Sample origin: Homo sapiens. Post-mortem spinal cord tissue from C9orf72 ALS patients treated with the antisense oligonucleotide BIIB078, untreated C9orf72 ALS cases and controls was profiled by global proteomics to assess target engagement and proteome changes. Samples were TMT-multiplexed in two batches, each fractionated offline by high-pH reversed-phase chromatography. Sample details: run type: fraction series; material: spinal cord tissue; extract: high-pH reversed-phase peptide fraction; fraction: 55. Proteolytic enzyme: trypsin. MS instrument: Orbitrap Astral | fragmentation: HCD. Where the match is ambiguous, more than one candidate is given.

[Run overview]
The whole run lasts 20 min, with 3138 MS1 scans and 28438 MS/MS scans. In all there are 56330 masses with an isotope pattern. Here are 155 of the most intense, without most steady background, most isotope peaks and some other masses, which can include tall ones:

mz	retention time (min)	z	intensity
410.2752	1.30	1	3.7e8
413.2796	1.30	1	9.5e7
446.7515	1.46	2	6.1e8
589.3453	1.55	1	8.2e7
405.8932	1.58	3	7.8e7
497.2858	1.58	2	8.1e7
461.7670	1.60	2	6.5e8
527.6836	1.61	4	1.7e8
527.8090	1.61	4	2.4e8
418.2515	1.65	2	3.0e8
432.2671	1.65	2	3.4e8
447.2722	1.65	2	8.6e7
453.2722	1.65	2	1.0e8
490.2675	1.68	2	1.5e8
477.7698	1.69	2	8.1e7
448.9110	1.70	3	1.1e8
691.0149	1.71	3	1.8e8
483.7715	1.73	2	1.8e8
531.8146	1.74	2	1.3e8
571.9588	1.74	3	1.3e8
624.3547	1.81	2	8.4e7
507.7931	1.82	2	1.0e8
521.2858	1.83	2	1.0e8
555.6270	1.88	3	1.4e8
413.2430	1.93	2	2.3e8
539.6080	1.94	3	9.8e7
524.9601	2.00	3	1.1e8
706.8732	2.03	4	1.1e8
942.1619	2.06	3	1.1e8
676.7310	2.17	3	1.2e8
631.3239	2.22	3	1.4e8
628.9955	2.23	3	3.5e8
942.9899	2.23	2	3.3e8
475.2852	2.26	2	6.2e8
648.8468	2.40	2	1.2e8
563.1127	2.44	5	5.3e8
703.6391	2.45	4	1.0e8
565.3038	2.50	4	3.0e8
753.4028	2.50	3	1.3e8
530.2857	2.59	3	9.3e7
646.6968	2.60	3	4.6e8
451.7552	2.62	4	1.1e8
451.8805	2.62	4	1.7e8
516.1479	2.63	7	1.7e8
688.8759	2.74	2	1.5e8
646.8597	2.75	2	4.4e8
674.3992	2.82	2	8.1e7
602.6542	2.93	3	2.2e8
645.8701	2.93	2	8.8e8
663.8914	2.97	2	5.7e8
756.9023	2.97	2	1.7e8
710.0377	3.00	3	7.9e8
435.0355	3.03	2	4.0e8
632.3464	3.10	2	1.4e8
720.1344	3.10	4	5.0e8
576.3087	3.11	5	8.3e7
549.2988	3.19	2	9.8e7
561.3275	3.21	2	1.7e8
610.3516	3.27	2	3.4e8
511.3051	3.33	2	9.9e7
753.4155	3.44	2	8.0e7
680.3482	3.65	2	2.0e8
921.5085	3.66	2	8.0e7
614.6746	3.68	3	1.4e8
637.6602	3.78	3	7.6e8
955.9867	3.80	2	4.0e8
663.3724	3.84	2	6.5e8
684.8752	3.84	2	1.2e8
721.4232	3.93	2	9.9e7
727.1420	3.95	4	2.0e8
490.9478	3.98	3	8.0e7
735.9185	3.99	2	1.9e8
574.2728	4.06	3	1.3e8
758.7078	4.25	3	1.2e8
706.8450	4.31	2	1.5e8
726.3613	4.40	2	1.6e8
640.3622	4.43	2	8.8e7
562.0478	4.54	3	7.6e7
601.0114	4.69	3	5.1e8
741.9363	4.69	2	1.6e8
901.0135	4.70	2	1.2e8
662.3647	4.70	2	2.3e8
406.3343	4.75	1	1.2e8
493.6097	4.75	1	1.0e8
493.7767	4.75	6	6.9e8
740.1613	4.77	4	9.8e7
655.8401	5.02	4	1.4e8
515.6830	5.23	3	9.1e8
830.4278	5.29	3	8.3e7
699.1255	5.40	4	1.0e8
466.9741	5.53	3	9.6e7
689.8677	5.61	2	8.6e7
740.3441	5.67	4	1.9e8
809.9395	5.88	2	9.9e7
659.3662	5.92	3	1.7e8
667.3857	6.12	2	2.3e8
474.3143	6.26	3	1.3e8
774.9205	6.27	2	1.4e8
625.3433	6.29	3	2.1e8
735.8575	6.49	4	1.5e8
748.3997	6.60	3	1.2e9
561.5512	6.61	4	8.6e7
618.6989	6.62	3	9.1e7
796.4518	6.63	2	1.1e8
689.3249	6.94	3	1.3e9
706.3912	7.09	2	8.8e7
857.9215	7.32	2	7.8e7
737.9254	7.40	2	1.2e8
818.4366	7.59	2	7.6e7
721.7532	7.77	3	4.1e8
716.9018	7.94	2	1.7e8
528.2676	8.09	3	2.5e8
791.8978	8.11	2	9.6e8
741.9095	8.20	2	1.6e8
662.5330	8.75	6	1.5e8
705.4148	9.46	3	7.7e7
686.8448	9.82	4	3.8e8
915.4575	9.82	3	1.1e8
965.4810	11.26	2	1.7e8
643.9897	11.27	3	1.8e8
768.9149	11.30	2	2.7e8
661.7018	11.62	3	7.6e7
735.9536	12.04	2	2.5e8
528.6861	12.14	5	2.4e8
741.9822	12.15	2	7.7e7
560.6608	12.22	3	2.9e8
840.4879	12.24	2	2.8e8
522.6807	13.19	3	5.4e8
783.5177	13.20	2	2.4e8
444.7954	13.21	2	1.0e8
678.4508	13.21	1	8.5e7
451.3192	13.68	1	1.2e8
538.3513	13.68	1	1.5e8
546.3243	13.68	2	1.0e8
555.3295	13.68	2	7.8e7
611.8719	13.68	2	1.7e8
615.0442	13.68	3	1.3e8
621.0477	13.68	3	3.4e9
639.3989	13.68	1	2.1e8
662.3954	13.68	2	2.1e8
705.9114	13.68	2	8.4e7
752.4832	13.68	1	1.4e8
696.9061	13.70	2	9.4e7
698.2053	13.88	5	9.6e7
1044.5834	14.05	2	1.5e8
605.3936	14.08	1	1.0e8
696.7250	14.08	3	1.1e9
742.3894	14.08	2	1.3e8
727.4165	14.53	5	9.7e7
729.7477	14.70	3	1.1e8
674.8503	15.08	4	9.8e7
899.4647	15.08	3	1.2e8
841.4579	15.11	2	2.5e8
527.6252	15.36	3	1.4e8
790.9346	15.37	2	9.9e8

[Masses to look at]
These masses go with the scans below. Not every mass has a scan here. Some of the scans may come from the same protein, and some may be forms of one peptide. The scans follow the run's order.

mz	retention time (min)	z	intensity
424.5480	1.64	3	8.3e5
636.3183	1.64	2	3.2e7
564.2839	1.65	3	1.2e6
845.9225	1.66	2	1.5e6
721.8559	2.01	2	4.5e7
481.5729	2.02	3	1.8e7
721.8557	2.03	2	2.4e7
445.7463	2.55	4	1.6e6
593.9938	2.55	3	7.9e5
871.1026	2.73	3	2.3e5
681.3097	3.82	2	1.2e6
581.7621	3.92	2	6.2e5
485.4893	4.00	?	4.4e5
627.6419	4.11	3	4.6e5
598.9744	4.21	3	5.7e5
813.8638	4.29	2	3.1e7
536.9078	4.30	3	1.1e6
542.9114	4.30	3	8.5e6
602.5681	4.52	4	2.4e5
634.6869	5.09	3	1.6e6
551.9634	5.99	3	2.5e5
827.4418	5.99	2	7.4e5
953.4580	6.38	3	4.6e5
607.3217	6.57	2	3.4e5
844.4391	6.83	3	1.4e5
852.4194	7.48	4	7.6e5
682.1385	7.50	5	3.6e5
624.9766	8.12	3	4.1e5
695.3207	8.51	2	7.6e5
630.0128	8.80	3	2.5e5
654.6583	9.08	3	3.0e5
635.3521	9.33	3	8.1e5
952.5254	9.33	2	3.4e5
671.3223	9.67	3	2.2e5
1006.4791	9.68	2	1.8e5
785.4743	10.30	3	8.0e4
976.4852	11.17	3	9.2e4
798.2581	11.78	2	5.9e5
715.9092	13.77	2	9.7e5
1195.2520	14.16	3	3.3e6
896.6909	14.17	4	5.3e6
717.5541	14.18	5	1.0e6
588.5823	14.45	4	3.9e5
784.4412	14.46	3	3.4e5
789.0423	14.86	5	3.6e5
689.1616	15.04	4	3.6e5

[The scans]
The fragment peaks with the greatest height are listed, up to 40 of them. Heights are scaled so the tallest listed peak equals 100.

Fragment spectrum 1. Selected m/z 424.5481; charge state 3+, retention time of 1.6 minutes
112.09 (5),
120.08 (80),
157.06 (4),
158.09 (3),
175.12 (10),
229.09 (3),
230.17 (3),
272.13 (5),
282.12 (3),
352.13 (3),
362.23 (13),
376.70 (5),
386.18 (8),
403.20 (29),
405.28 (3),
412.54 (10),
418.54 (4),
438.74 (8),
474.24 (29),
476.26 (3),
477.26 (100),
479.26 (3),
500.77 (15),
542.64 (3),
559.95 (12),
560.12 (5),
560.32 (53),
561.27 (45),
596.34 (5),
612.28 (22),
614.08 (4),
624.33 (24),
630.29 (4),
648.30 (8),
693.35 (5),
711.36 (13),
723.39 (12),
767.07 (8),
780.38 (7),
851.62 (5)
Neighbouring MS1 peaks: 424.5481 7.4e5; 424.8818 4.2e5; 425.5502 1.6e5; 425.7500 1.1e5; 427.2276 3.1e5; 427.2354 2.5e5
Interpreted peaks: 175.12 y1 +R, 403.20 y3 +NN, 474.24 y4 +A, 561.27 y5 +S, 648.30 y6 +S, 362.23 b1 +[TMTpro]-G, 477.26 b2 +D, 624.33 b3 +F, 711.36 b4 +S, 158.09 y1-17, 272.13 y2-17, 386.18 y3-17, 630.29 y6-18, 693.35 b4-18, 780.38 b5-18, 418.54 precursor-18^3, 229.09 NN internal, 112.09 immonium R-17, 120.08 immonium F
Possible identities:
1) [TMTpro]-GDFSSANNR 99%

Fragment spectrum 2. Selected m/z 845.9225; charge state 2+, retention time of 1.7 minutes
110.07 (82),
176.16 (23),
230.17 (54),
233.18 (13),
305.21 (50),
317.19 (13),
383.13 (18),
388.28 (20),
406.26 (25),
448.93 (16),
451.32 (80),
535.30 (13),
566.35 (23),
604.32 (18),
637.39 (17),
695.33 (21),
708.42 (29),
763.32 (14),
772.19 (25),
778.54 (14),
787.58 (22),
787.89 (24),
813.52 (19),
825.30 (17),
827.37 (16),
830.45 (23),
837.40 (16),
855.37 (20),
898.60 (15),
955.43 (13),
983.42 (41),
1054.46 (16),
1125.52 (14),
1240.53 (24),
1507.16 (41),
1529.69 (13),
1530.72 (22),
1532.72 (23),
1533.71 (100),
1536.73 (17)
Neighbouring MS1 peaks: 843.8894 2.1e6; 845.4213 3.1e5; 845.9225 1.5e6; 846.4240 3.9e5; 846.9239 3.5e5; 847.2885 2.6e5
Interpreted peaks: 451.32 y1 +K[TMTpro], 566.35 y2 +D, 637.39 y3 +A, 708.42 y4 +A, 406.26 b1 +[TMTpro]-T, 535.30 b2 +E, 695.33 b3 +C[Carbamidomethyl], 855.37 b4 +C[Carbamidomethyl], 983.42 b5 +Q, 1054.46 b6 +A, 1125.52 b7 +A, 1240.53 b8 +D, 827.37 a4, 955.43 a5, 837.40 precursor-17^2, 305.21 intact tag
Possible identities:
1) [TMTpro]-TEC[Carbamidomethyl]C[Carbamidomethyl]QAADK[TMTpro] 99%

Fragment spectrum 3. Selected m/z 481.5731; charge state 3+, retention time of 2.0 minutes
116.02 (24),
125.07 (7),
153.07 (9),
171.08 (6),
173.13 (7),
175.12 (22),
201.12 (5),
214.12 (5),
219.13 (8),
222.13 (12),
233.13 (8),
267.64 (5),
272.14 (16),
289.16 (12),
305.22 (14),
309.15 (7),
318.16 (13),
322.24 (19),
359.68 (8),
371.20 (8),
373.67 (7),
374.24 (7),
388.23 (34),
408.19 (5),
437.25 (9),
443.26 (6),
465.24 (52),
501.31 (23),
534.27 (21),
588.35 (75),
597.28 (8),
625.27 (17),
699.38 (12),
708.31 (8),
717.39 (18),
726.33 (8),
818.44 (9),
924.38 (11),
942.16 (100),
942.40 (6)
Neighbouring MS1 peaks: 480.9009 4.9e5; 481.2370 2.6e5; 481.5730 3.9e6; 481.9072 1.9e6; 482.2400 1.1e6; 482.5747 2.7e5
Interpreted peaks: 175.12 y1 +R, 289.16 y2 +N, 388.23 y3 +V, 501.31 y4 +L, 588.35 y5 +S, 717.39 y6 +E, 818.44 y7 +T, 465.24 b1 +[TMTpro]-C[Carbamidomethyl], 625.27 b2 +C[Carbamidomethyl], 726.33 b3 +T, 942.40 b5 +ES, 272.14 y2-17, 371.20 y3-17, 699.38 y6-18, 708.31 b3-18, 924.38 b5-18, 437.25 a1, 597.28 a2, 173.13 SL-28 internal, 201.12 SL internal, 214.12 VN internal, 305.22 intact tag
Possible identities:
1) [TMTpro]-C[Carbamidomethyl]C[Carbamidomethyl]TESLVNR 99%

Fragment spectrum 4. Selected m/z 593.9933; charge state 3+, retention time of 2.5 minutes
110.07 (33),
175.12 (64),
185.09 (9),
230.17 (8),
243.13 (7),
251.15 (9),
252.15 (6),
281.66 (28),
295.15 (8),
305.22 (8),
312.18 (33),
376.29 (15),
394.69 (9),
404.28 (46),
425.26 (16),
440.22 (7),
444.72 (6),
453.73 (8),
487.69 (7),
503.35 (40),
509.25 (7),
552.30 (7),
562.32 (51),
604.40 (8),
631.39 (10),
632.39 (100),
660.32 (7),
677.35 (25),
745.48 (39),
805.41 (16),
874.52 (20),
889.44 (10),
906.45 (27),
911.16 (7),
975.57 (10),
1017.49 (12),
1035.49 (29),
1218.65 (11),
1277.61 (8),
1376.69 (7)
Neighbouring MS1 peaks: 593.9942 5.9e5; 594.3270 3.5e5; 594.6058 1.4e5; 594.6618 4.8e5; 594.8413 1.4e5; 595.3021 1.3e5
Interpreted peaks: 175.12 y1 +R, 312.18 y2 +H, 425.26 y3 +I, 562.32 y4 +H, 281.66 y4^2, 677.35 y5 +D, 805.41 y6 +Q, 906.45 y7 +T, 453.73 y7^2, 1035.49 y8 +E, 1277.61 y10 +EL, 1376.69 y11 +V, 404.28 b1 +[TMTpro]-V, 503.35 b2 +V, 632.39 b3 +E, 745.48 b4 +L, 874.52 b5 +E, 975.57 b6 +T, 1218.65 b8 +QD, 295.15 y2-17, 660.32 y5-17, 394.69 y6-17^2, 889.44 y7-17, 444.72 y7-18^2, 1017.49 y8-18, 509.25 y8-18^2, 376.29 a1, 604.40 a3, 243.13 EL internal, 251.15 HI internal, 110.07 immonium H
Possible identities:
1) [TMTpro]-VVELETQDHIHR 99%

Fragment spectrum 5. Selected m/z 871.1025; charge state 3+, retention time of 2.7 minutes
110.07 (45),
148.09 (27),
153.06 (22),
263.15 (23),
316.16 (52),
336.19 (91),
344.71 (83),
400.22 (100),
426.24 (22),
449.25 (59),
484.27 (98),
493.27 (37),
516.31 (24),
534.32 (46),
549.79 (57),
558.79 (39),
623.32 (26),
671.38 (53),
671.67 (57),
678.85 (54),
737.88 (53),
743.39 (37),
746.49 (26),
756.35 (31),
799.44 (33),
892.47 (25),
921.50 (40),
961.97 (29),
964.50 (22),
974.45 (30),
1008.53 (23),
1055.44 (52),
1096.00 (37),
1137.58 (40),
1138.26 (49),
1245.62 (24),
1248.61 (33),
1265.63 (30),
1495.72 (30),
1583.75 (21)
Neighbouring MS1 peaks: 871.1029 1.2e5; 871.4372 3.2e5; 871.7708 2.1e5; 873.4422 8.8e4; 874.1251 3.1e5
Interpreted peaks: 921.50 y9, 1008.53 y10 +S, 1137.58 y11 +E, 1265.63 y12 +Q, 1495.72 y14 +ET, 534.32 b3 +[TMTpro]-AGT, 671.38 b4 +H, 336.19 b4^2, 799.44 b5 +Q, 400.22 b5^2, 493.27 b7^2 +VS, 558.79 b8^2 +M, 1245.62 b9 +E, 623.32 b9^2, 737.88 b11^2 +TQ, 316.16 y3-17, 1248.61 y12-17, 961.97 y18-18^2, 516.31 b3-18, 484.27 b7-18^2, 549.79 b8-18^2, 974.45 b16-18^2, 110.07 immonium H
Possible identities:
1) [TMTpro]-AGTHQVSMETQESSSTLTVASR 90%

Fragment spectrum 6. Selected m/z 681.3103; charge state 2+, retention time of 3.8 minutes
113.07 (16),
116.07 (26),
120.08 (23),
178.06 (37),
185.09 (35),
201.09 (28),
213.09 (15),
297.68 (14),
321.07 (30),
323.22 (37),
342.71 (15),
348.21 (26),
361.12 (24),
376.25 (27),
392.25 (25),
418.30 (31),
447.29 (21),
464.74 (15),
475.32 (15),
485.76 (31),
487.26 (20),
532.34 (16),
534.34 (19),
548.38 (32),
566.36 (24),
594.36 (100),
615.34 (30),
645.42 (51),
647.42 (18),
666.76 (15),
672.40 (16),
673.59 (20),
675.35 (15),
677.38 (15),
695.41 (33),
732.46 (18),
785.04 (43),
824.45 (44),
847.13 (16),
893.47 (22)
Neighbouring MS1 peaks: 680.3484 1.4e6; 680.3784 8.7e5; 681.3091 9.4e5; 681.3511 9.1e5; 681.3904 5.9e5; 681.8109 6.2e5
Interpreted peaks: 376.25 b1 +[TMTpro]-A, 447.29 b2 +A, 594.36 b3 +F, 695.41 b4 +T, 824.45 b5 +E, 201.09 y2-17, 361.12 y3-17, 566.36 a3, 120.08 immonium F
Possible identities:
1) [TMTpro]-AAFTEC[Carbamidomethyl]C[Carbamidomethyl]QA 98%

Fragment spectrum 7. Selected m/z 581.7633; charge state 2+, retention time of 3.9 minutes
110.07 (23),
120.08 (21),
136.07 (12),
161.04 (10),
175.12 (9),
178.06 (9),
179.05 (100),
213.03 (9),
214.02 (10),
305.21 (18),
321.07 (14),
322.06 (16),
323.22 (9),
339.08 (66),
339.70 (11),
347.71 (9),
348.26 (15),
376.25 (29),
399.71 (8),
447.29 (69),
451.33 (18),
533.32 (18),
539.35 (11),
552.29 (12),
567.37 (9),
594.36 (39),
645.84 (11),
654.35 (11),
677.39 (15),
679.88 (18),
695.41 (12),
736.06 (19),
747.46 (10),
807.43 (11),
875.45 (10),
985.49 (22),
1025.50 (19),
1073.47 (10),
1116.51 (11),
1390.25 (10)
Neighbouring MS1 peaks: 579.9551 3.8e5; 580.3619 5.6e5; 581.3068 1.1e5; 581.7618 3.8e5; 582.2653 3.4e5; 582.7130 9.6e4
Against scan 6, this peptide measures about 199.09 Da lighter. The peaks in common include that scan's b1, b2, b3 and b4.
Interpreted peaks: 179.05 y1 +C[Carbamidomethyl], 339.08 y2 +C[Carbamidomethyl], 376.25 b1 +[TMTpro]-A, 447.29 b2 +A, 594.36 b3 +F, 695.41 b4 +T, 161.04 y1-18, 321.07 y2-18, 677.39 b4-18, 348.26 a1, 120.08 immonium F, 305.21 intact tag
Possible identities:
1) [TMTpro]-AAFTEC[Carbamidomethyl]C[Carbamidomethyl] 99%

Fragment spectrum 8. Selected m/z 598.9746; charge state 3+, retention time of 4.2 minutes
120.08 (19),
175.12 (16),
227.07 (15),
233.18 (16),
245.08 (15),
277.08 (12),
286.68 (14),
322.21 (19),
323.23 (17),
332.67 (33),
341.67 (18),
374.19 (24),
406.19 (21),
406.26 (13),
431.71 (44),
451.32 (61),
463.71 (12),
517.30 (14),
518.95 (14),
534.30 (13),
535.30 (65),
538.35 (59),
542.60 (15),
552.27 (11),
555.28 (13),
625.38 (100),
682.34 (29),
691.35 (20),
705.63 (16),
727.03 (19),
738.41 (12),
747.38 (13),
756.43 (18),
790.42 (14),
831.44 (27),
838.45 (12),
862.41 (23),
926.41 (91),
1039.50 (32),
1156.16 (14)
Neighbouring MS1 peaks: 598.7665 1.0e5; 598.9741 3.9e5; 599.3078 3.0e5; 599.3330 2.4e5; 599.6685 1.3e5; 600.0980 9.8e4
Interpreted peaks: 451.32 y1 +K[TMTpro], 538.35 y2 +S, 625.38 y3 +S, 756.43 y4 +M, 406.26 b1 +[TMTpro]-T, 535.30 b2 +E, 682.34 b3 +M[Oxidation], 926.41 b5 +ED, 1039.50 b6 +L, 738.41 y4-18, 517.30 b2-18, 747.38 b4-64, 862.41 b5-64, 227.07 ED-18 internal, 245.08 ED internal, 277.08 EM[Oxidation] internal
Possible identities:
1) [TMTpro]-TEM[Oxidation]EDLMSSK[TMTpro] 99%

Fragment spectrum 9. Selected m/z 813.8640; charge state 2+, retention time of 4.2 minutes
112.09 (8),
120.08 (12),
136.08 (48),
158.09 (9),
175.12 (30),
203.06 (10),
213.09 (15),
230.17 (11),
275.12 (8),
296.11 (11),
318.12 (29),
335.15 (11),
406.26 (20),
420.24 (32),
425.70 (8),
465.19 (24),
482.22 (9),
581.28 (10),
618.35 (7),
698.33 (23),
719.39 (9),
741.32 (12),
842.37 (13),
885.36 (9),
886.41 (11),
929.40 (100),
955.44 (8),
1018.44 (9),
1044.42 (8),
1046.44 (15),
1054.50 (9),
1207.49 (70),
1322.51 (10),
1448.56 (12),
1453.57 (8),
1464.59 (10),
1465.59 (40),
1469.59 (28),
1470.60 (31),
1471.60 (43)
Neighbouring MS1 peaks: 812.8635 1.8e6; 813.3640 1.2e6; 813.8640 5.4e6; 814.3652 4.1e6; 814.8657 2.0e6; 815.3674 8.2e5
Interpreted peaks: 175.12 y1 +R, 335.15 y2 +C[Carbamidomethyl], 482.22 y3 +F, 581.28 y4 +V, 741.32 y5 +C[Carbamidomethyl], 842.37 y6 +T, 929.40 y7 +S, 1044.42 y8 +D, 1207.49 y9 +Y, 420.24 b1 +[TMTpro]-D, 698.33 b3 +YD, 886.41 b5 +ST, 1046.44 b6 +C[Carbamidomethyl], 158.09 y1-17, 318.12 y2-17, 465.19 y3-17, 1018.44 a6, 112.09 immonium R-17, 120.08 immonium F, 136.08 immonium Y
Possible identities:
1) [TMTpro]-DYDSTC[Carbamidomethyl]VFC[Carbamidomethyl]R 99%

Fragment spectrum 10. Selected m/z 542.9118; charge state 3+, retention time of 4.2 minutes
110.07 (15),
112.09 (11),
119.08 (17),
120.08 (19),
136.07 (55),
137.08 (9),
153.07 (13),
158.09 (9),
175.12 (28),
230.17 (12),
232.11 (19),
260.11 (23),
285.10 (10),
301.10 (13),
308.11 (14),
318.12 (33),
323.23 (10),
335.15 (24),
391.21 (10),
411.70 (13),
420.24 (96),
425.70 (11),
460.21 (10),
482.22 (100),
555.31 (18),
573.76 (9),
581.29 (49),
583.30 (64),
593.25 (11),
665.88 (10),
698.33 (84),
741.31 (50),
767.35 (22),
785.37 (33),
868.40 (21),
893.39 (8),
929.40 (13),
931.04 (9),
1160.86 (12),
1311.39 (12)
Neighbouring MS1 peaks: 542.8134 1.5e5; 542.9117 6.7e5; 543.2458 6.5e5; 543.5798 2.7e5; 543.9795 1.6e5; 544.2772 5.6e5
Same neutral mass as scan 9, in a different charge state and at about the same time. Recurring here: that scan's b1, b3, y1, y2, y3, y4, y5 and y7.
Interpreted peaks: 175.12 y1 +R, 335.15 y2 +C[Carbamidomethyl], 482.22 y3 +F, 581.29 y4 +V, 741.31 y5 +C[Carbamidomethyl], 929.40 y7 +ST, 420.24 b1 +[TMTpro]-D, 583.30 b2 +Y, 698.33 b3 +D, 785.37 b4 +S, 158.09 y1-17, 318.12 y2-17, 767.35 b4-18, 868.40 b5-18, 555.31 a2, 232.11 C[Carbamidomethyl]V-28 internal, 260.11 C[Carbamidomethyl]V internal, 308.11 FC[Carbamidomethyl] internal, 112.09 immonium R-17, 120.08 immonium F, 136.07 immonium Y
Possible identities:
1) [TMTpro]-DYDSTC[Carbamidomethyl]VFC[Carbamidomethyl]R 99%

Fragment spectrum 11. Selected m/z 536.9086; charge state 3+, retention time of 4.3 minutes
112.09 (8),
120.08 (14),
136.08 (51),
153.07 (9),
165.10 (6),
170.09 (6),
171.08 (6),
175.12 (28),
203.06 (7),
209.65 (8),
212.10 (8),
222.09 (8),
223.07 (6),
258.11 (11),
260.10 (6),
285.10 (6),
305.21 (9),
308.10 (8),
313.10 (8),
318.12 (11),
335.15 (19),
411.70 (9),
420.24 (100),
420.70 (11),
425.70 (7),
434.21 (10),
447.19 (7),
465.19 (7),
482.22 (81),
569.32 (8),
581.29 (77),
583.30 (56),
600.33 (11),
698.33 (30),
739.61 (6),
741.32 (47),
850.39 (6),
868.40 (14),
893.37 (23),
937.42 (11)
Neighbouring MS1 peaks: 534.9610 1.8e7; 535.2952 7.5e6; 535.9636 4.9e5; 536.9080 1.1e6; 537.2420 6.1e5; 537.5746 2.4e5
Against scan 9, the neutral mass is about 18.01 Da lighter. The peaks in common include scan 9's b1, b3, y1, y2, y3, y4 and y5. Moved by the same mass: scan 9's b5 to 868.40.
Interpreted peaks: 175.12 y1 +R, 335.15 y2 +C[Carbamidomethyl], 482.22 y3 +F, 581.29 y4 +V, 741.32 y5 +C[Carbamidomethyl], 420.24 b1 +[TMTpro]-D, 583.30 b2 +Y, 698.33 b3 +D, 868.40 b5 +ST[Dehydrated], 318.12 y2-17, 465.19 y3-17, 893.37 y7-18, 447.19 y7-18^2, 850.39 b5-18, 153.07 ST[Dehydrated]-18 internal, 171.08 ST[Dehydrated] internal, 260.10 C[Carbamidomethyl]V internal, 308.10 FC[Carbamidomethyl] internal, 112.09 immonium R-17, 120.08 immonium F, 136.08 immonium Y, 305.21 intact tag
Possible identities:
1) [TMTpro]-DYDST[Dehydrated]C[Carbamidomethyl]VFC[Carbamidomethyl]R 55%
2) [TMTpro]-DYDS[Dehydrated]TC[Carbamidomethyl]VFC[Carbamidomethyl]R 35%
The fragments leave the site open.

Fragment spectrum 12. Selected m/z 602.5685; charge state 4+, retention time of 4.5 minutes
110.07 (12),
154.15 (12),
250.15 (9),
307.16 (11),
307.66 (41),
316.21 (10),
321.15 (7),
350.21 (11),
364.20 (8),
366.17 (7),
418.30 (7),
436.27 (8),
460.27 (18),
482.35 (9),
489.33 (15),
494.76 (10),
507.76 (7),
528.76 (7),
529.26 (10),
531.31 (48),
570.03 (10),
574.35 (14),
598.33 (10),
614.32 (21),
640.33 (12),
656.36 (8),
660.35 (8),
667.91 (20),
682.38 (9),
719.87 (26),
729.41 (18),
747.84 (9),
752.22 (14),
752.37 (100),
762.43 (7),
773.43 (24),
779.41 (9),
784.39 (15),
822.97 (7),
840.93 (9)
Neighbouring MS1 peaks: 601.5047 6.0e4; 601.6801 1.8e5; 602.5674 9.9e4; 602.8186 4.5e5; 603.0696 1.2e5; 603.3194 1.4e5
Interpreted peaks: 719.87 y10^2, 784.39 y11^2 +E, 840.93 y12^2 +L, 250.15 b2^2 +[TMTpro]-HG, 614.32 b3 +D, 307.66 b3^2, 364.20 b4^2 +L, 110.07 immonium H
Possible identities:
1) [TMTpro]-HGDLLEC[Carbamidomethyl]ADDRADLAK[TMTpro] 65%

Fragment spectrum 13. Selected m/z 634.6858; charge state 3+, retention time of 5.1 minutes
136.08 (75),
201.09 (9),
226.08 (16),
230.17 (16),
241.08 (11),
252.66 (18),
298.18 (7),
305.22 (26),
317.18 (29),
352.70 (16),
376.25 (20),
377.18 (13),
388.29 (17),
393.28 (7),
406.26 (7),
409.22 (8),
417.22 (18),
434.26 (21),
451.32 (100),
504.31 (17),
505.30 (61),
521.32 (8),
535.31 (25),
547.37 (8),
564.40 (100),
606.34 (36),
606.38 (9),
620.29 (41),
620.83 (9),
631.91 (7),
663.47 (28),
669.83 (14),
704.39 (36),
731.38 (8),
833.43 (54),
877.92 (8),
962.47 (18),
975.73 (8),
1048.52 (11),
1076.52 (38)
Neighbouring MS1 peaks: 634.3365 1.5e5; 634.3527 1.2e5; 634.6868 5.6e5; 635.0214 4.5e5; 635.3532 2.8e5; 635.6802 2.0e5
Interpreted peaks: 451.32 y1 +K[TMTpro], 564.40 y2 +I, 663.47 y3 +V, 535.31 y6^2 +ENY, 376.25 b1 +[TMTpro]-A, 504.31 b2 +Q, 704.39 b4 +EA, 833.43 b5 +E, 962.47 b6 +E, 1076.52 b7 +N, 547.37 y2-17, 1048.52 a7, 201.09 EA internal, 377.18 NYV internal, 136.08 immonium Y, 305.22 intact tag
Possible identities:
1) [TMTpro]-AQEAEENYVIK[TMTpro] 99%

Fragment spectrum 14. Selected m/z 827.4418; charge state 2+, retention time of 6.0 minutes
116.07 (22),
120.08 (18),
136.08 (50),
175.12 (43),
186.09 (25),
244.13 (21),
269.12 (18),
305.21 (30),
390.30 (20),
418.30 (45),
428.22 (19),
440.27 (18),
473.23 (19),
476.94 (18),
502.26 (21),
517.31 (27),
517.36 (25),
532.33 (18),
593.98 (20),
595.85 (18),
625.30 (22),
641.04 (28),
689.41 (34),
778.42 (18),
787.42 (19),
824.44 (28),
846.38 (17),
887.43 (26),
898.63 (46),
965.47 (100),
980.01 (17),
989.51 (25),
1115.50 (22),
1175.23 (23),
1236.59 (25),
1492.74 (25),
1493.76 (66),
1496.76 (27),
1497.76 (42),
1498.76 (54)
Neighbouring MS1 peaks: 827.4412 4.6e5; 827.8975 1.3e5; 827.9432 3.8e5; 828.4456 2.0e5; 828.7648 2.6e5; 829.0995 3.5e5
Interpreted peaks: 175.12 y1 +R, 965.47 y7, 1236.59 y10 +VGD, 418.30 b1 +[TMTpro]-I, 517.36 b2 +V, 689.41 b4 +GD, 390.30 a1, 136.08 immonium Y, 305.21 intact tag
Possible identities:
1) [TMTpro]-IVGDYQQLEER 90%

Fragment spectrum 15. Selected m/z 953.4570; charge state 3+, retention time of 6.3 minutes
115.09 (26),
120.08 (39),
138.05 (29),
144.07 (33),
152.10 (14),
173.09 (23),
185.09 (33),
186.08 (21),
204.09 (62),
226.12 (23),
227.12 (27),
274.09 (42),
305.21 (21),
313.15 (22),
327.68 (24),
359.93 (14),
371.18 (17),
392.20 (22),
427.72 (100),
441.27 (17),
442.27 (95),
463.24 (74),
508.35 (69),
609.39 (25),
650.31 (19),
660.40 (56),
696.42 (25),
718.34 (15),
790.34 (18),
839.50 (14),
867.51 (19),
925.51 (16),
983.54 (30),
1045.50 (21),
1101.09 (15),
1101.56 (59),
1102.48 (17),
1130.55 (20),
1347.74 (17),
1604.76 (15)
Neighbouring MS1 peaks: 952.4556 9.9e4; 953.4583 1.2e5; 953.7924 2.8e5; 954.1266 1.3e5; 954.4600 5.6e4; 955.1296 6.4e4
Interpreted peaks: 508.35 y2 +GK[TMTpro], 609.39 y3 +T, 696.42 y4 +S, 983.54 y7 +DTA, 442.27 b1 +[TMTpro]-H, 327.68 b3^2 +PD, 392.20 b4^2 +E, 427.72 b5^2 +A, 463.24 b6^2 +A, 718.34 b10^2, 138.05 HexNAc fragment, 144.07 HexNAc fragment, 186.08 HexNAc-H2O, 204.09 HexNAc, 274.09 NeuAc-H2O, 1101.56 Y0^2, 173.09 TA internal, 120.08 immonium F, 305.21 intact tag
Possible identities:
1) [TMTpro]-HPDEAAFFDTASTGK[TMTpro], carrying O-linked sugar of composition HexNAc1Hex1NeuAc1 (+656.228 Da) at an undetermined site 90%

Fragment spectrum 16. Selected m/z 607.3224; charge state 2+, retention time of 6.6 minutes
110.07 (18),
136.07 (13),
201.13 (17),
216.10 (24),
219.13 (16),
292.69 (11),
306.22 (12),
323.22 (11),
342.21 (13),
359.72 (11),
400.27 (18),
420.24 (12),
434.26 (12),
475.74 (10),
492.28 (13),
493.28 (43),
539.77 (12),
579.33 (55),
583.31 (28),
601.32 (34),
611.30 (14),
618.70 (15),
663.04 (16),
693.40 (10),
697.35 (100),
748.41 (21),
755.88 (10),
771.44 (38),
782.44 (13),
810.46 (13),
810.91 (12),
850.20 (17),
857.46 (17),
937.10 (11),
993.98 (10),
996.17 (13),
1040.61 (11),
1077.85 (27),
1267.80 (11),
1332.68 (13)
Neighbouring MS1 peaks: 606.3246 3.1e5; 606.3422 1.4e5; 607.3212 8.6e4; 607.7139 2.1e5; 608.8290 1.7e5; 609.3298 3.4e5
Interpreted peaks: 219.13 y2 +TV, 420.24 b1 +[TMTpro]-D, 583.31 b2 +Y, 697.35 b3 +N, 201.13 y2-18, 136.07 immonium Y
Possible identities:
1) [TMTpro]-DYNIANTV 95%

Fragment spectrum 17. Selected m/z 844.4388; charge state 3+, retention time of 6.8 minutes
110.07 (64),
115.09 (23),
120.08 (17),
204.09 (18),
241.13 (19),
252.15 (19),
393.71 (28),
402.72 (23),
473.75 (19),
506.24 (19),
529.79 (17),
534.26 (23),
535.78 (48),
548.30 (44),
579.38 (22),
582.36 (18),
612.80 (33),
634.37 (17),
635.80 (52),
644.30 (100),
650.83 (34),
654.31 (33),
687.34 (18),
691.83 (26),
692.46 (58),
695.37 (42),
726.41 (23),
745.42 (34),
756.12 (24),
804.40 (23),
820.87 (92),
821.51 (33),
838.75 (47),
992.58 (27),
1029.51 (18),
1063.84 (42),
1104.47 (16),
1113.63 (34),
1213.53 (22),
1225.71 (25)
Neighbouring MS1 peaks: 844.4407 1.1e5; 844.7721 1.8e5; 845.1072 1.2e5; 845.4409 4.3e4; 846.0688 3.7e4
Interpreted peaks: 579.38 y2 +QK[TMTpro], 692.46 y3 +L, 821.51 y4 +E, 1113.63 y6 +YE, 548.30 b3 +[TMTpro]-AGD, 695.37 b4 +F, 644.30 b9-18^2, 838.75 precursor-17^3, 110.07 immonium H, 120.08 immonium F
Possible identities:
1) [TMTpro]-AGDFHRN[Deamidated]DSIYEELQK[TMTpro] 50%

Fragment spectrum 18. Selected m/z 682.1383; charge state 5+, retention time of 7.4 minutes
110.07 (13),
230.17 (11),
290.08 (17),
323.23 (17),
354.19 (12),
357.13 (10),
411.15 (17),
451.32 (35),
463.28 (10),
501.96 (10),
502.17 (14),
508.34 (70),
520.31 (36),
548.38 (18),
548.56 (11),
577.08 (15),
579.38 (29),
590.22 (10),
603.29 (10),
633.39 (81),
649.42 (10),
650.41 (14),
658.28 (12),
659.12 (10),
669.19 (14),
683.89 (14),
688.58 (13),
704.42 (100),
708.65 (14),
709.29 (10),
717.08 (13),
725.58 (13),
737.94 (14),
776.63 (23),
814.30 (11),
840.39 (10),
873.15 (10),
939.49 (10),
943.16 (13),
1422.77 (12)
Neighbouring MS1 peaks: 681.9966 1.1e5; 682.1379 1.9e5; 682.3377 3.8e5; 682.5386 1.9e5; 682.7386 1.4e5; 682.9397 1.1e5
Interpreted peaks: 451.32 y1 +K[TMTpro], 508.34 y2 +G, 579.38 y3 +A, 650.41 y4 +A, 939.49 y6 +C[Carbamidomethyl]E, 463.28 b2 +[TMTpro]-SA, 520.31 b3 +G, 633.39 b4 +L, 704.42 b5 +A, 290.08 C[Carbamidomethyl]E internal
Possible identities:
1) [TMTpro]-SAGLAPDC[Carbamidomethyl]EASATAETTVSSVGTC[Carbamidomethyl]EAAGK[TMTpro] 90%

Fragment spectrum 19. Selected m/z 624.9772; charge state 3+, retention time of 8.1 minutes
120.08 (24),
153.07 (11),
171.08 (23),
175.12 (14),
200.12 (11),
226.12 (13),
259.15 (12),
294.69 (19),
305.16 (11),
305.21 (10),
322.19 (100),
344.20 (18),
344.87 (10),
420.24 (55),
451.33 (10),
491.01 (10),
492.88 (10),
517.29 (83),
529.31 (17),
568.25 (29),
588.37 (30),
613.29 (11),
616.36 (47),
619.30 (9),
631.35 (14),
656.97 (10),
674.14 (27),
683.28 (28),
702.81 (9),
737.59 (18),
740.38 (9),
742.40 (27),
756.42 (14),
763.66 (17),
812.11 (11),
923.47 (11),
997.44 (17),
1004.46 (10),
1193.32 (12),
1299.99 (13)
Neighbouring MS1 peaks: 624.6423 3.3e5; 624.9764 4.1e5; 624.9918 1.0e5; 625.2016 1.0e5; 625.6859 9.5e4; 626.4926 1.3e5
Interpreted peaks: 175.12 y1 +R, 322.19 y2 +F, 568.25 y4 +MD, 683.28 y5 +D, 997.44 y8 +SNL, 420.24 b1 +[TMTpro]-D, 517.29 b2 +P, 616.36 b3 +V, 305.16 y2-17, 756.42 b5-18, 588.37 a3, 120.08 immonium F, 305.21 intact tag
Possible identities:
1) [TMTpro]-DPVASTSNLDMDFR selected as M+1 99%

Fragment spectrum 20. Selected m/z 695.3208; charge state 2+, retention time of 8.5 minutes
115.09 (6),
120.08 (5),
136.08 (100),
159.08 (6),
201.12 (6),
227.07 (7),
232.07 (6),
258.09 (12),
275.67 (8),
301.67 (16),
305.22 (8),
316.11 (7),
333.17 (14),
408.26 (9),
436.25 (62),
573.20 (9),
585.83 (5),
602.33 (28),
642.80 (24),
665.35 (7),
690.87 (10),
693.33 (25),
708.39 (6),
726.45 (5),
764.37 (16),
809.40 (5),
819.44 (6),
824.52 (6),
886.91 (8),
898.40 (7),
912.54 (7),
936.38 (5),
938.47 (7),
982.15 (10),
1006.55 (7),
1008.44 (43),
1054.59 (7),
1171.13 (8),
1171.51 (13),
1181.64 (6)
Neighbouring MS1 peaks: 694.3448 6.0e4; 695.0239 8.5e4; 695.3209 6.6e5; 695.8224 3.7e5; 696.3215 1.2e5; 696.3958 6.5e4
Interpreted peaks: 436.25 b1 +[TMTpro]-M, 693.33 b3 +PC[Carbamidomethyl], 764.37 b4 +A, 1008.44 b6 +ED, 1171.51 b7 +Y, 201.12 y2-18, 936.38 y8-18, 408.26 a1, 665.35 a3, 232.07 C[Carbamidomethyl]A internal, 258.09 PC[Carbamidomethyl] internal, 316.11 AED internal, 136.08 immonium Y, 305.22 intact tag
Possible identities:
1) [TMTpro]-MPC[Carbamidomethyl]AEDYLS 98%

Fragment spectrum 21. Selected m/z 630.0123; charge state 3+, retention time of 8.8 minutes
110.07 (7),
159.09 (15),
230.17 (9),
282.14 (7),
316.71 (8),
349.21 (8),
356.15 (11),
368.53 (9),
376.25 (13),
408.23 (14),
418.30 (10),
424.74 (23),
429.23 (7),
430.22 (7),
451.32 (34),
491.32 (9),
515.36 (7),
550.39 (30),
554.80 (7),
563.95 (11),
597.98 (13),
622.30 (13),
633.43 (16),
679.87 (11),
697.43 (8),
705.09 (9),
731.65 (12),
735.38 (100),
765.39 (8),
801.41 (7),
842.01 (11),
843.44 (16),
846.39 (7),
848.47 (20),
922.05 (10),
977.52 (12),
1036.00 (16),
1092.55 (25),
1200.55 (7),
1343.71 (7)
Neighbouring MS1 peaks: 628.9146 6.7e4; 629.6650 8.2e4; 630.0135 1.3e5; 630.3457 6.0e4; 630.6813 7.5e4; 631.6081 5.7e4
Interpreted peaks: 451.32 y1 +K[TMTpro], 550.39 y2 +V, 697.43 y3 +M[Oxidation], 349.21 y3^2, 622.30 b3 +[TMTpro]-DSD, 735.38 b4 +I, 848.47 b5 +I, 977.52 b6 +E, 1092.55 b7 +D, 633.43 y3-64, 429.23 SDII internal
Possible identities:
1) [TMTpro]-DSDIIEDVM[Oxidation]VK[TMTpro] 99%

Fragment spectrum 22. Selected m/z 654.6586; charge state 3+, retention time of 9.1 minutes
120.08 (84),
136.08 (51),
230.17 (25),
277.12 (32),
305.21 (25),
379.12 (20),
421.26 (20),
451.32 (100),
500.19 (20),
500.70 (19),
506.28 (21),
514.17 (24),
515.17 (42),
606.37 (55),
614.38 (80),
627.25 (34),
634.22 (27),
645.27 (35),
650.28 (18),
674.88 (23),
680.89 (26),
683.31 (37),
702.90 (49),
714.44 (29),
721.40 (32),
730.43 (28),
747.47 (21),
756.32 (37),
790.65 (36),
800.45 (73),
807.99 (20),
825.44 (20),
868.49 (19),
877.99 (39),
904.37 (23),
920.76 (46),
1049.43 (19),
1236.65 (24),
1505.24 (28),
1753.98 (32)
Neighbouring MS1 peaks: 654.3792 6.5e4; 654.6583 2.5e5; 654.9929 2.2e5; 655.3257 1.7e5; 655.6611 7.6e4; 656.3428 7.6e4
Interpreted peaks: 451.32 y1 +K[TMTpro], 614.38 y2 +Y, 800.45 y4 +GE, 645.27 b5, 1049.43 b8 +FEQ, 514.17 b4-18, 627.25 b5-18, 120.08 immonium F, 136.08 immonium Y, 305.21 intact tag
Possible identities:
1) QNC[Carbamidomethyl]ELFEQLGEYK[TMTpro] 90%

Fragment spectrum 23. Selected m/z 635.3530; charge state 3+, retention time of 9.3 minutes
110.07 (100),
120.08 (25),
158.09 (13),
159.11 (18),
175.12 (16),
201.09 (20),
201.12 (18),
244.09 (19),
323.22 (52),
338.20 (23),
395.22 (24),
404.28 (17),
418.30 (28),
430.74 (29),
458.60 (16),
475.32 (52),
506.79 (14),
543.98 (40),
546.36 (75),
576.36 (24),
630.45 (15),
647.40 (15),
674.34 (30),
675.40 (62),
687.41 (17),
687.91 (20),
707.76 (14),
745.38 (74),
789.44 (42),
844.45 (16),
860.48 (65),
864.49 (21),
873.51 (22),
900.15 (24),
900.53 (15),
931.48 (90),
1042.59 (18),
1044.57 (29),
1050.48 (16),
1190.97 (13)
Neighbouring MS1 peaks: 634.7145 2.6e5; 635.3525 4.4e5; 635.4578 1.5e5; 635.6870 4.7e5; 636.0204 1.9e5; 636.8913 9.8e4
Interpreted peaks: 175.12 y1 +R, 674.34 y5, 745.38 y6 +A, 844.45 y7 +V, 931.48 y8 +S, 1044.57 y9 +L, 404.28 b1 +[TMTpro]-V, 475.32 b2 +A, 546.36 b3 +A, 675.40 b4 +E, 789.44 b5 +N, 860.48 b6 +A, 158.09 y1-17, 1042.59 b8-18, 647.40 a4, 201.09 AE internal, 201.12 LS internal, 244.09 EN internal
Possible identities:
1) [TMTpro]-VAAENALSVAEEQIR 99%

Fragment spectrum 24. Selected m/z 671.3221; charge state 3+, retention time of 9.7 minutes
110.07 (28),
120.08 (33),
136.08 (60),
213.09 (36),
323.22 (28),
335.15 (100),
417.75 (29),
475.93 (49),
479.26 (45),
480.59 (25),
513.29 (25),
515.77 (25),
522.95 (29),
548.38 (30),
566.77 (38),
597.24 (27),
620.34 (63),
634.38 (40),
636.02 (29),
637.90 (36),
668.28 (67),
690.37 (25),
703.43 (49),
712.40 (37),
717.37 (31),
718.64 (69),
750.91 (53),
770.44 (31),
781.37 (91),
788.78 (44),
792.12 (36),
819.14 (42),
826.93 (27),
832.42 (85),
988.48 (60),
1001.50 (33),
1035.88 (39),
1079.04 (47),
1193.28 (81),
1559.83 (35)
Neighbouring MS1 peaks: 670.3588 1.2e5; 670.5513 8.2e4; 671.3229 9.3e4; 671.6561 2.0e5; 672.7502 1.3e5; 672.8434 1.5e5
Interpreted peaks: 335.15 y2 +C[Carbamidomethyl]R, 597.24 y4 +FD, 668.28 y5 +A, 781.37 y6 +I, 620.34 b2 +[TMTpro]-WE, 832.42 b4 +PD, 120.08 immonium F
Possible identities:
1) [TMTpro]-WEPDENGVIAFDC[Carbamidomethyl]R 90%

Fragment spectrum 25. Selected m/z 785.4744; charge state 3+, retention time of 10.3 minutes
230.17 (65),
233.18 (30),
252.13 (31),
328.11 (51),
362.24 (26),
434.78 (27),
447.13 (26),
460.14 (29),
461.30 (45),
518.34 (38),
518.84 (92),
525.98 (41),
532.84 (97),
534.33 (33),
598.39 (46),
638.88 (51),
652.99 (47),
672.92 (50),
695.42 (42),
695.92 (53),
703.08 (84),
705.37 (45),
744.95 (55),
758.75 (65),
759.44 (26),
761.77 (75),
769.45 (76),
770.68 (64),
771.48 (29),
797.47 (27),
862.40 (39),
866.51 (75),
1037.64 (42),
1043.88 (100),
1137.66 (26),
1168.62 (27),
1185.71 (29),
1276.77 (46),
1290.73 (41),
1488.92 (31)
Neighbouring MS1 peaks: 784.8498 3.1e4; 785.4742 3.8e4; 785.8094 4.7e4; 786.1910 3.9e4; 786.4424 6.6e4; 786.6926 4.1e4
Interpreted peaks: 598.39 y2 +FK[TMTpro], 769.45 y4 +GN, 866.51 y5 +P, 1290.73 y9, 434.78 b2^2 +[TMTpro]-MK[TMTpro], 532.84 b4^2 +PV, 1276.77 b6 +PD, 638.88 b6^2, 695.42 b7^2 +L, 1488.92 b8 +V, 744.95 b8^2, 695.92 b7^2 M+1
Possible identities:
1) [TMTpro]-MK[TMTpro]PVPDLVPGNFK[TMTpro] 99%

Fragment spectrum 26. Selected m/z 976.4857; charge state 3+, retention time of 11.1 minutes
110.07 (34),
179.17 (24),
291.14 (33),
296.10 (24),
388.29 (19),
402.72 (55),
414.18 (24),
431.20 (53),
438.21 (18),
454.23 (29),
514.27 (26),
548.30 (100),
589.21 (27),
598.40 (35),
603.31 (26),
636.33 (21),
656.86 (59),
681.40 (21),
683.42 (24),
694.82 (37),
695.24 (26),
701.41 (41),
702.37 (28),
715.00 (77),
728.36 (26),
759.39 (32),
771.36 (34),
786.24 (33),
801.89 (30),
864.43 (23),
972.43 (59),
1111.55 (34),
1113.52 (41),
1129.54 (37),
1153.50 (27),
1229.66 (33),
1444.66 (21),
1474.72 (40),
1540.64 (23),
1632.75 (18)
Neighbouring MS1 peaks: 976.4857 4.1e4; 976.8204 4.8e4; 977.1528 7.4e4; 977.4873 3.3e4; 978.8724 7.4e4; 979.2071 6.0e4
Interpreted peaks: 598.40 y2 +FK[TMTpro], 1632.75 y10, 1113.52 y15^2, 548.30 b2 +[TMTpro]-QD, 702.37 b4 +PG, 728.36 b10^2, 972.43 b14^2, 110.07 immonium H
Possible identities:
1) [TMTpro]-QDPGTELLHC[Carbamidomethyl]EN[Deamidated]EDLIC[Carbamidomethyl]FK[TMTpro] 25%

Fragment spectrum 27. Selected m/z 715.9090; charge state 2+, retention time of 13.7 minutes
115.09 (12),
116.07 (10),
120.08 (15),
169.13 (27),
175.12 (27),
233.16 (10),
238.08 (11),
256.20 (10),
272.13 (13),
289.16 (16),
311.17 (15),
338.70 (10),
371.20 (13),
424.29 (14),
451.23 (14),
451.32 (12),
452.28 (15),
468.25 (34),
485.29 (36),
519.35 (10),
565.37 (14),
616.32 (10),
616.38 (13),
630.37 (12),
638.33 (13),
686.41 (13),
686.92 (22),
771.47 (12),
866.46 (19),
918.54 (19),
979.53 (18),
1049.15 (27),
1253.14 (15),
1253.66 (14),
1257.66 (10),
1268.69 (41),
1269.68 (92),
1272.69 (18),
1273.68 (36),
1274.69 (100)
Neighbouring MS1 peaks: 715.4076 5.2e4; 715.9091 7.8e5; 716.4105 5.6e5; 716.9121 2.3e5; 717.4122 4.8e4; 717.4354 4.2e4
Interpreted peaks: 175.12 y1 +R, 289.16 y2 +N, 485.29 y4 +PV, 866.46 y7 +SFF, 979.53 y8 +L, 452.28 b1 +[TMTpro]-F, 565.37 b2 +L, 272.13 y2-17, 371.20 y3-17, 468.25 y4-17, 424.29 a1, 120.08 immonium F
Possible identities:
1) [TMTpro]-FLSFFPVNR 99%

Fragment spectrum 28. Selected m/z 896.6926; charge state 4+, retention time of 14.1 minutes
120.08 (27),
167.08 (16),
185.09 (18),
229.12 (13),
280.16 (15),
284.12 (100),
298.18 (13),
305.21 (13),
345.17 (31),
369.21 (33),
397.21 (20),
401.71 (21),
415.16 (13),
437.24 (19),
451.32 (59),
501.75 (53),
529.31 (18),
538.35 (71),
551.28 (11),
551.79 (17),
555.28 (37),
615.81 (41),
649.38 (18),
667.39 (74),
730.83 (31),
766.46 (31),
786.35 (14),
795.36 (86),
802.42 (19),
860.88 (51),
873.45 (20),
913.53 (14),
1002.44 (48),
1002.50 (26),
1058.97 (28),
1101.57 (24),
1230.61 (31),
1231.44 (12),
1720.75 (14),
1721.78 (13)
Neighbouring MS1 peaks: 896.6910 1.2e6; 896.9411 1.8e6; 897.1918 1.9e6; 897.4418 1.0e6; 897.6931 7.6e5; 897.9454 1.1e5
Interpreted peaks: 451.32 y1 +K[TMTpro], 538.35 y2 +S, 667.39 y3 +E, 766.46 y4 +V, 913.53 y5 +F, 529.31 b2 +[TMTpro]-SH, 345.17 b3^2 +C[Carbamidomethyl], 802.42 b4 +I, 401.71 b4^2, 873.45 b5 +A, 437.24 b5^2, 1002.50 b6 +E, 501.75 b6^2, 1101.57 b7 +V, 551.28 b7^2, 1230.61 b8 +E, 615.81 b8^2, 730.83 b10^2 +N[Deamidated]D, 795.36 b11^2 +E, 1720.75 b12 +M, 860.88 b12^2, 1002.44 b15^2 +PAD, 1058.97 b16^2 +L, 649.38 y3-18, 786.35 b11-18^2, 167.08 PS-18 internal, 185.09 PS internal, 229.12 EV internal, 280.16 LPS-18 internal, 284.12 PAD internal, 298.18 LPS internal, 369.21 PSLA internal, 397.21 PADL internal, 415.16 MPAD internal, 555.28 PSLAAD internal, 120.08 immonium F, 305.21 intact tag
Possible identities:
1) [TMTpro]-SHC[Carbamidomethyl]IAEVEN[Deamidated]DEMPADLPSLAADFVESK[TMTpro] 95%

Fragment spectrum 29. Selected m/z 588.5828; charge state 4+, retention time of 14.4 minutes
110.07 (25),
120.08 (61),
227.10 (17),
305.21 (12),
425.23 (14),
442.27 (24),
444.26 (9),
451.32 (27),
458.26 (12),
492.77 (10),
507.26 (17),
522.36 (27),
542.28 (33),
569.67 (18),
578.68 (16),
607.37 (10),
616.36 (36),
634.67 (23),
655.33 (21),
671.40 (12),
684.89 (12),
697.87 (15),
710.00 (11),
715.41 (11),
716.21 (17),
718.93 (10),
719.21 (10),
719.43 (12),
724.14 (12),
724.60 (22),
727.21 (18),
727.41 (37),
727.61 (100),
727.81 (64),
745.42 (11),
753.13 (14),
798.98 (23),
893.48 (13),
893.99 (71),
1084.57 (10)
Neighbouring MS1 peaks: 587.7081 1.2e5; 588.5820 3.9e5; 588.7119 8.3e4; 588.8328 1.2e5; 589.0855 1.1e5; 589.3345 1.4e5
Interpreted peaks: 451.32 y1 +K[TMTpro], 522.36 y2 +A, 442.27 b1 +[TMTpro]-H, 425.23 b4^2 +PYF, 542.28 b6^2 +YA, 655.33 b8^2 +PE, 110.07 immonium H, 120.08 immonium F, 305.21 intact tag
Possible identities:
1) [TMTpro]-HPYFYAPELLFFAK[TMTpro] 90%

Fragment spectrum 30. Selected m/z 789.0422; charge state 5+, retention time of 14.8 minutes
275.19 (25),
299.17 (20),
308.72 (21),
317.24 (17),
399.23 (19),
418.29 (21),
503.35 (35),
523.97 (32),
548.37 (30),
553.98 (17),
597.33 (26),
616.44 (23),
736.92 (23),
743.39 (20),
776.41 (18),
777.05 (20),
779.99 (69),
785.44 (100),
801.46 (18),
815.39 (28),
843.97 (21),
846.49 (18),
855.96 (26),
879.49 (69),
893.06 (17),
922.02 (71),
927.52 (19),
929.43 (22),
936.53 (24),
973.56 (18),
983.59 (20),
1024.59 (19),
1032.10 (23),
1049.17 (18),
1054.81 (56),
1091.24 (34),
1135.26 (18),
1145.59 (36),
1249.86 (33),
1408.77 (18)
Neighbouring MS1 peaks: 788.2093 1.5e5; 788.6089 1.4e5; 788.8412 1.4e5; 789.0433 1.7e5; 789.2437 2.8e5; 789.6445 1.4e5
Interpreted peaks: 597.33 y5, 299.17 y5^2, 736.92 y10^2, 785.44 y11^2 +P, 523.97 y11^3, 922.02 y13^2 +C[Carbamidomethyl]L, 503.35 b2 +[TMTpro]-VV, 616.44 b3 +L, 843.97 b13^2, 879.49 b14^2 +A, 927.52 b15-17^2
Possible identities:
1) [TMTpro]-VVLQVAC[Carbamidomethyl]GAFHSLALVQC[Carbamidomethyl]LPSQDLK[TMTpro]PVPER selected as M+1 85%

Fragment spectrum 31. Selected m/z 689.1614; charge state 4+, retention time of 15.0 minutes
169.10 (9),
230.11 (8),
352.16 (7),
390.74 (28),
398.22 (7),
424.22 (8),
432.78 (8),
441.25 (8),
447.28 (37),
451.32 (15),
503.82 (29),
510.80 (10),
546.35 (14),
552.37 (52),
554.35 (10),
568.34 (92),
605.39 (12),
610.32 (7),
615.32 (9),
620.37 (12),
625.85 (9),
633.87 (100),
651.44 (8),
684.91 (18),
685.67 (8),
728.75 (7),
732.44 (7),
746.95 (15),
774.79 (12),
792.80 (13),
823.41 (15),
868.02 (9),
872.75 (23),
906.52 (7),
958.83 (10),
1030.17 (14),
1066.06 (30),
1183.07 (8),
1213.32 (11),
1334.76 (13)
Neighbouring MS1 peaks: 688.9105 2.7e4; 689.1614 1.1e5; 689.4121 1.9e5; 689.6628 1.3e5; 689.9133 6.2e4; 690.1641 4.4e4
Interpreted peaks: 451.32 y1 +K[TMTpro], 552.37 y2 +T, 651.44 y3 +V, 510.80 y7^2, 546.35 b2 +[TMTpro]-LQ, 390.74 b4^2 +PH, 447.28 b5^2 +L, 503.82 b6^2 +L, 568.34 b7^2 +E, 633.87 b8^2 +M, 746.95 b10^2 +LI, 906.52 y6-17, 684.91 precursor-17^4, 169.10 PA internal
Possible identities:
1) [TMTpro]-LQPHLLEMLIQLPANSVTK[TMTpro] 99%

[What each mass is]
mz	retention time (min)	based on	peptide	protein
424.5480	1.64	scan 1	[TMTpro]-GDFSSANNR	FGA
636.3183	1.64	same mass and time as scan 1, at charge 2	[TMTpro]-GDFSSANNR	FGA
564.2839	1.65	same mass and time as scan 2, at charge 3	[TMTpro]-TEC[Carbamidomethyl]C[Carbamidomethyl]QAADK[TMTpro]	ALB
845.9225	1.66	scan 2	[TMTpro]-TEC[Carbamidomethyl]C[Carbamidomethyl]QAADK[TMTpro]	ALB
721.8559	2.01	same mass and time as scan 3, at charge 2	[TMTpro]-C[Carbamidomethyl]C[Carbamidomethyl]TESLVNR	ALB
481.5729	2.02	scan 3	[TMTpro]-C[Carbamidomethyl]C[Carbamidomethyl]TESLVNR	ALB
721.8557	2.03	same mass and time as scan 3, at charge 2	[TMTpro]-C[Carbamidomethyl]C[Carbamidomethyl]TESLVNR	ALB
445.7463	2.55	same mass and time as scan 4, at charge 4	[TMTpro]-VVELETQDHIHR	EVI5L
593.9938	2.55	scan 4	[TMTpro]-VVELETQDHIHR	EVI5L
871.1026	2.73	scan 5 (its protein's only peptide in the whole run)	[TMTpro]-AGTHQVSMETQESSSTLTVASR	AKAP10 (rests on one peptide)
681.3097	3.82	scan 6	[TMTpro]-AAFTEC[Carbamidomethyl]C[Carbamidomethyl]QA	ALB
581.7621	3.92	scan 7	[TMTpro]-AAFTEC[Carbamidomethyl]C[Carbamidomethyl]	ALB
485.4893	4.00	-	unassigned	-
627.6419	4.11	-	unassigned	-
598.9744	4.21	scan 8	[TMTpro]-TEM[Oxidation]EDLMSSK[TMTpro]	MYH9
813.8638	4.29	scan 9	[TMTpro]-DYDSTC[Carbamidomethyl]VFC[Carbamidomethyl]R	HINT3
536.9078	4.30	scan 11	[TMTpro]-DYDST[Dehydrated]C[Carbamidomethyl]VFC[Carbamidomethyl]R (site uncertain)	HINT3
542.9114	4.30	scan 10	[TMTpro]-DYDSTC[Carbamidomethyl]VFC[Carbamidomethyl]R	HINT3
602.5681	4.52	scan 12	[TMTpro]-HGDLLEC[Carbamidomethyl]ADDRADLAK[TMTpro] (uncertain)	ALB, if the peptide is right
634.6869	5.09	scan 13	[TMTpro]-AQEAEENYVIK[TMTpro]	EVI5L
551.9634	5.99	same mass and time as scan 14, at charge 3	[TMTpro]-IVGDYQQLEER	GOLGB1
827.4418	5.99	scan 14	[TMTpro]-IVGDYQQLEER	GOLGB1
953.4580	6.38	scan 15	[TMTpro]-HPDEAAFFDTASTGK[TMTpro] and O-linked sugar of composition HexNAc1Hex1NeuAc1 (+656.228 Da), position not fixed by the fragments	FGA
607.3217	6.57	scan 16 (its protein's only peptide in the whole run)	[TMTpro]-DYNIANTV	RNF13 (rests on one peptide)
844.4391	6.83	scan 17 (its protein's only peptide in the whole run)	[TMTpro]-AGDFHRN[Deamidated]DSIYEELQK[TMTpro] (only a guess)	FHIT, if the peptide is right (rests on one peptide)
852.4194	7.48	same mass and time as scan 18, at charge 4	[TMTpro]-SAGLAPDC[Carbamidomethyl]EASATAETTVSSVGTC[Carbamidomethyl]EAAGK[TMTpro]	HINT3
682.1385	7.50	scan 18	[TMTpro]-SAGLAPDC[Carbamidomethyl]EASATAETTVSSVGTC[Carbamidomethyl]EAAGK[TMTpro]	HINT3
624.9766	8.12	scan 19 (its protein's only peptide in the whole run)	[TMTpro]-DPVASTSNLDMDFR selected as M+1	PLTP (rests on one peptide)
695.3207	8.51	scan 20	[TMTpro]-MPC[Carbamidomethyl]AEDYLS	ALB
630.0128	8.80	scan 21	[TMTpro]-DSDIIEDVM[Oxidation]VK[TMTpro]	ENDOD1
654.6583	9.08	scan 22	QNC[Carbamidomethyl]ELFEQLGEYK[TMTpro]	ALB
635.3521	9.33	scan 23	[TMTpro]-VAAENALSVAEEQIR	GOLGB1
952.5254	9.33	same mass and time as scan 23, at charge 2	[TMTpro]-VAAENALSVAEEQIR	GOLGB1
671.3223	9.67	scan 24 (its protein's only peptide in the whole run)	[TMTpro]-WEPDENGVIAFDC[Carbamidomethyl]R	CACNA2D3 (rests on one peptide)
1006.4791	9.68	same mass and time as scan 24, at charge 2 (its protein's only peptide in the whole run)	[TMTpro]-WEPDENGVIAFDC[Carbamidomethyl]R	CACNA2D3 (rests on one peptide)
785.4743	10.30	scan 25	[TMTpro]-MK[TMTpro]PVPDLVPGNFK[TMTpro]	FGA
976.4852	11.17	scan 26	[TMTpro]-QDPGTELLHC[Carbamidomethyl]EN[Deamidated]EDLIC[Carbamidomethyl]FK[TMTpro] (only a guess)	HINT3, if the peptide is right
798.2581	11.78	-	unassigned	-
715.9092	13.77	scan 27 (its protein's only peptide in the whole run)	[TMTpro]-FLSFFPVNR	SACS (rests on one peptide)
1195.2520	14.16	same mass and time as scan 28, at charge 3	[TMTpro]-SHC[Carbamidomethyl]IAEVEN[Deamidated]DEMPADLPSLAADFVESK[TMTpro]	ALB
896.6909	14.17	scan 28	[TMTpro]-SHC[Carbamidomethyl]IAEVEN[Deamidated]DEMPADLPSLAADFVESK[TMTpro]	ALB
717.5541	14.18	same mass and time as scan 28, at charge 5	[TMTpro]-SHC[Carbamidomethyl]IAEVEN[Deamidated]DEMPADLPSLAADFVESK[TMTpro]	ALB
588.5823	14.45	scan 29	[TMTpro]-HPYFYAPELLFFAK[TMTpro]	ALB
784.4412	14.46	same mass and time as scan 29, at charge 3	[TMTpro]-HPYFYAPELLFFAK[TMTpro]	ALB
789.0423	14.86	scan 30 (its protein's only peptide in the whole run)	[TMTpro]-VVLQVAC[Carbamidomethyl]GAFHSLALVQC[Carbamidomethyl]LPSQDLK[TMTpro]PVPER selected as M+1	ALS2 (rests on one peptide)
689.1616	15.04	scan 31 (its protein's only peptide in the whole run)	[TMTpro]-LQPHLLEMLIQLPANSVTK[TMTpro]	PIGT (rests on one peptide)

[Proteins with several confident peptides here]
- Scans 1, 15 and 25: 3 peptides of Fibrinogen alpha chain (FGA, P02671). These scans cover residues 115-123, 226-238 and 513-527 of its 866 residues.
- Scans 2, 3, 6, 7, 20, 22, 28 and 29: 8 peptides of Albumin (ALB, P02768). These scans cover residues 170-183, 187-198, 311-337, 414-426, 470-478 and 500-508 of its 609 residues. Scan 12 may belong here too.
- Scans 4 and 13: 2 peptides of EVI5-like protein (EVI5L, Q96CN4). These scans cover residues 406-416 and 583-594 of its 794 residues.
- Scans 9, 10, 11 and 18: 2 peptides of Adenosine 5'-monophosphoramidase HINT3 (HINT3, Q9NQE9). These scans cover residues 9-37 and 43-52 of its 182 residues. Scan 26 may belong here too.
- Scans 14 and 23: 2 peptides of Golgin subfamily B member 1 (GOLGB1, Q14789). These scans cover residues 2476-2486 and 3165-3179 of its 3259 residues.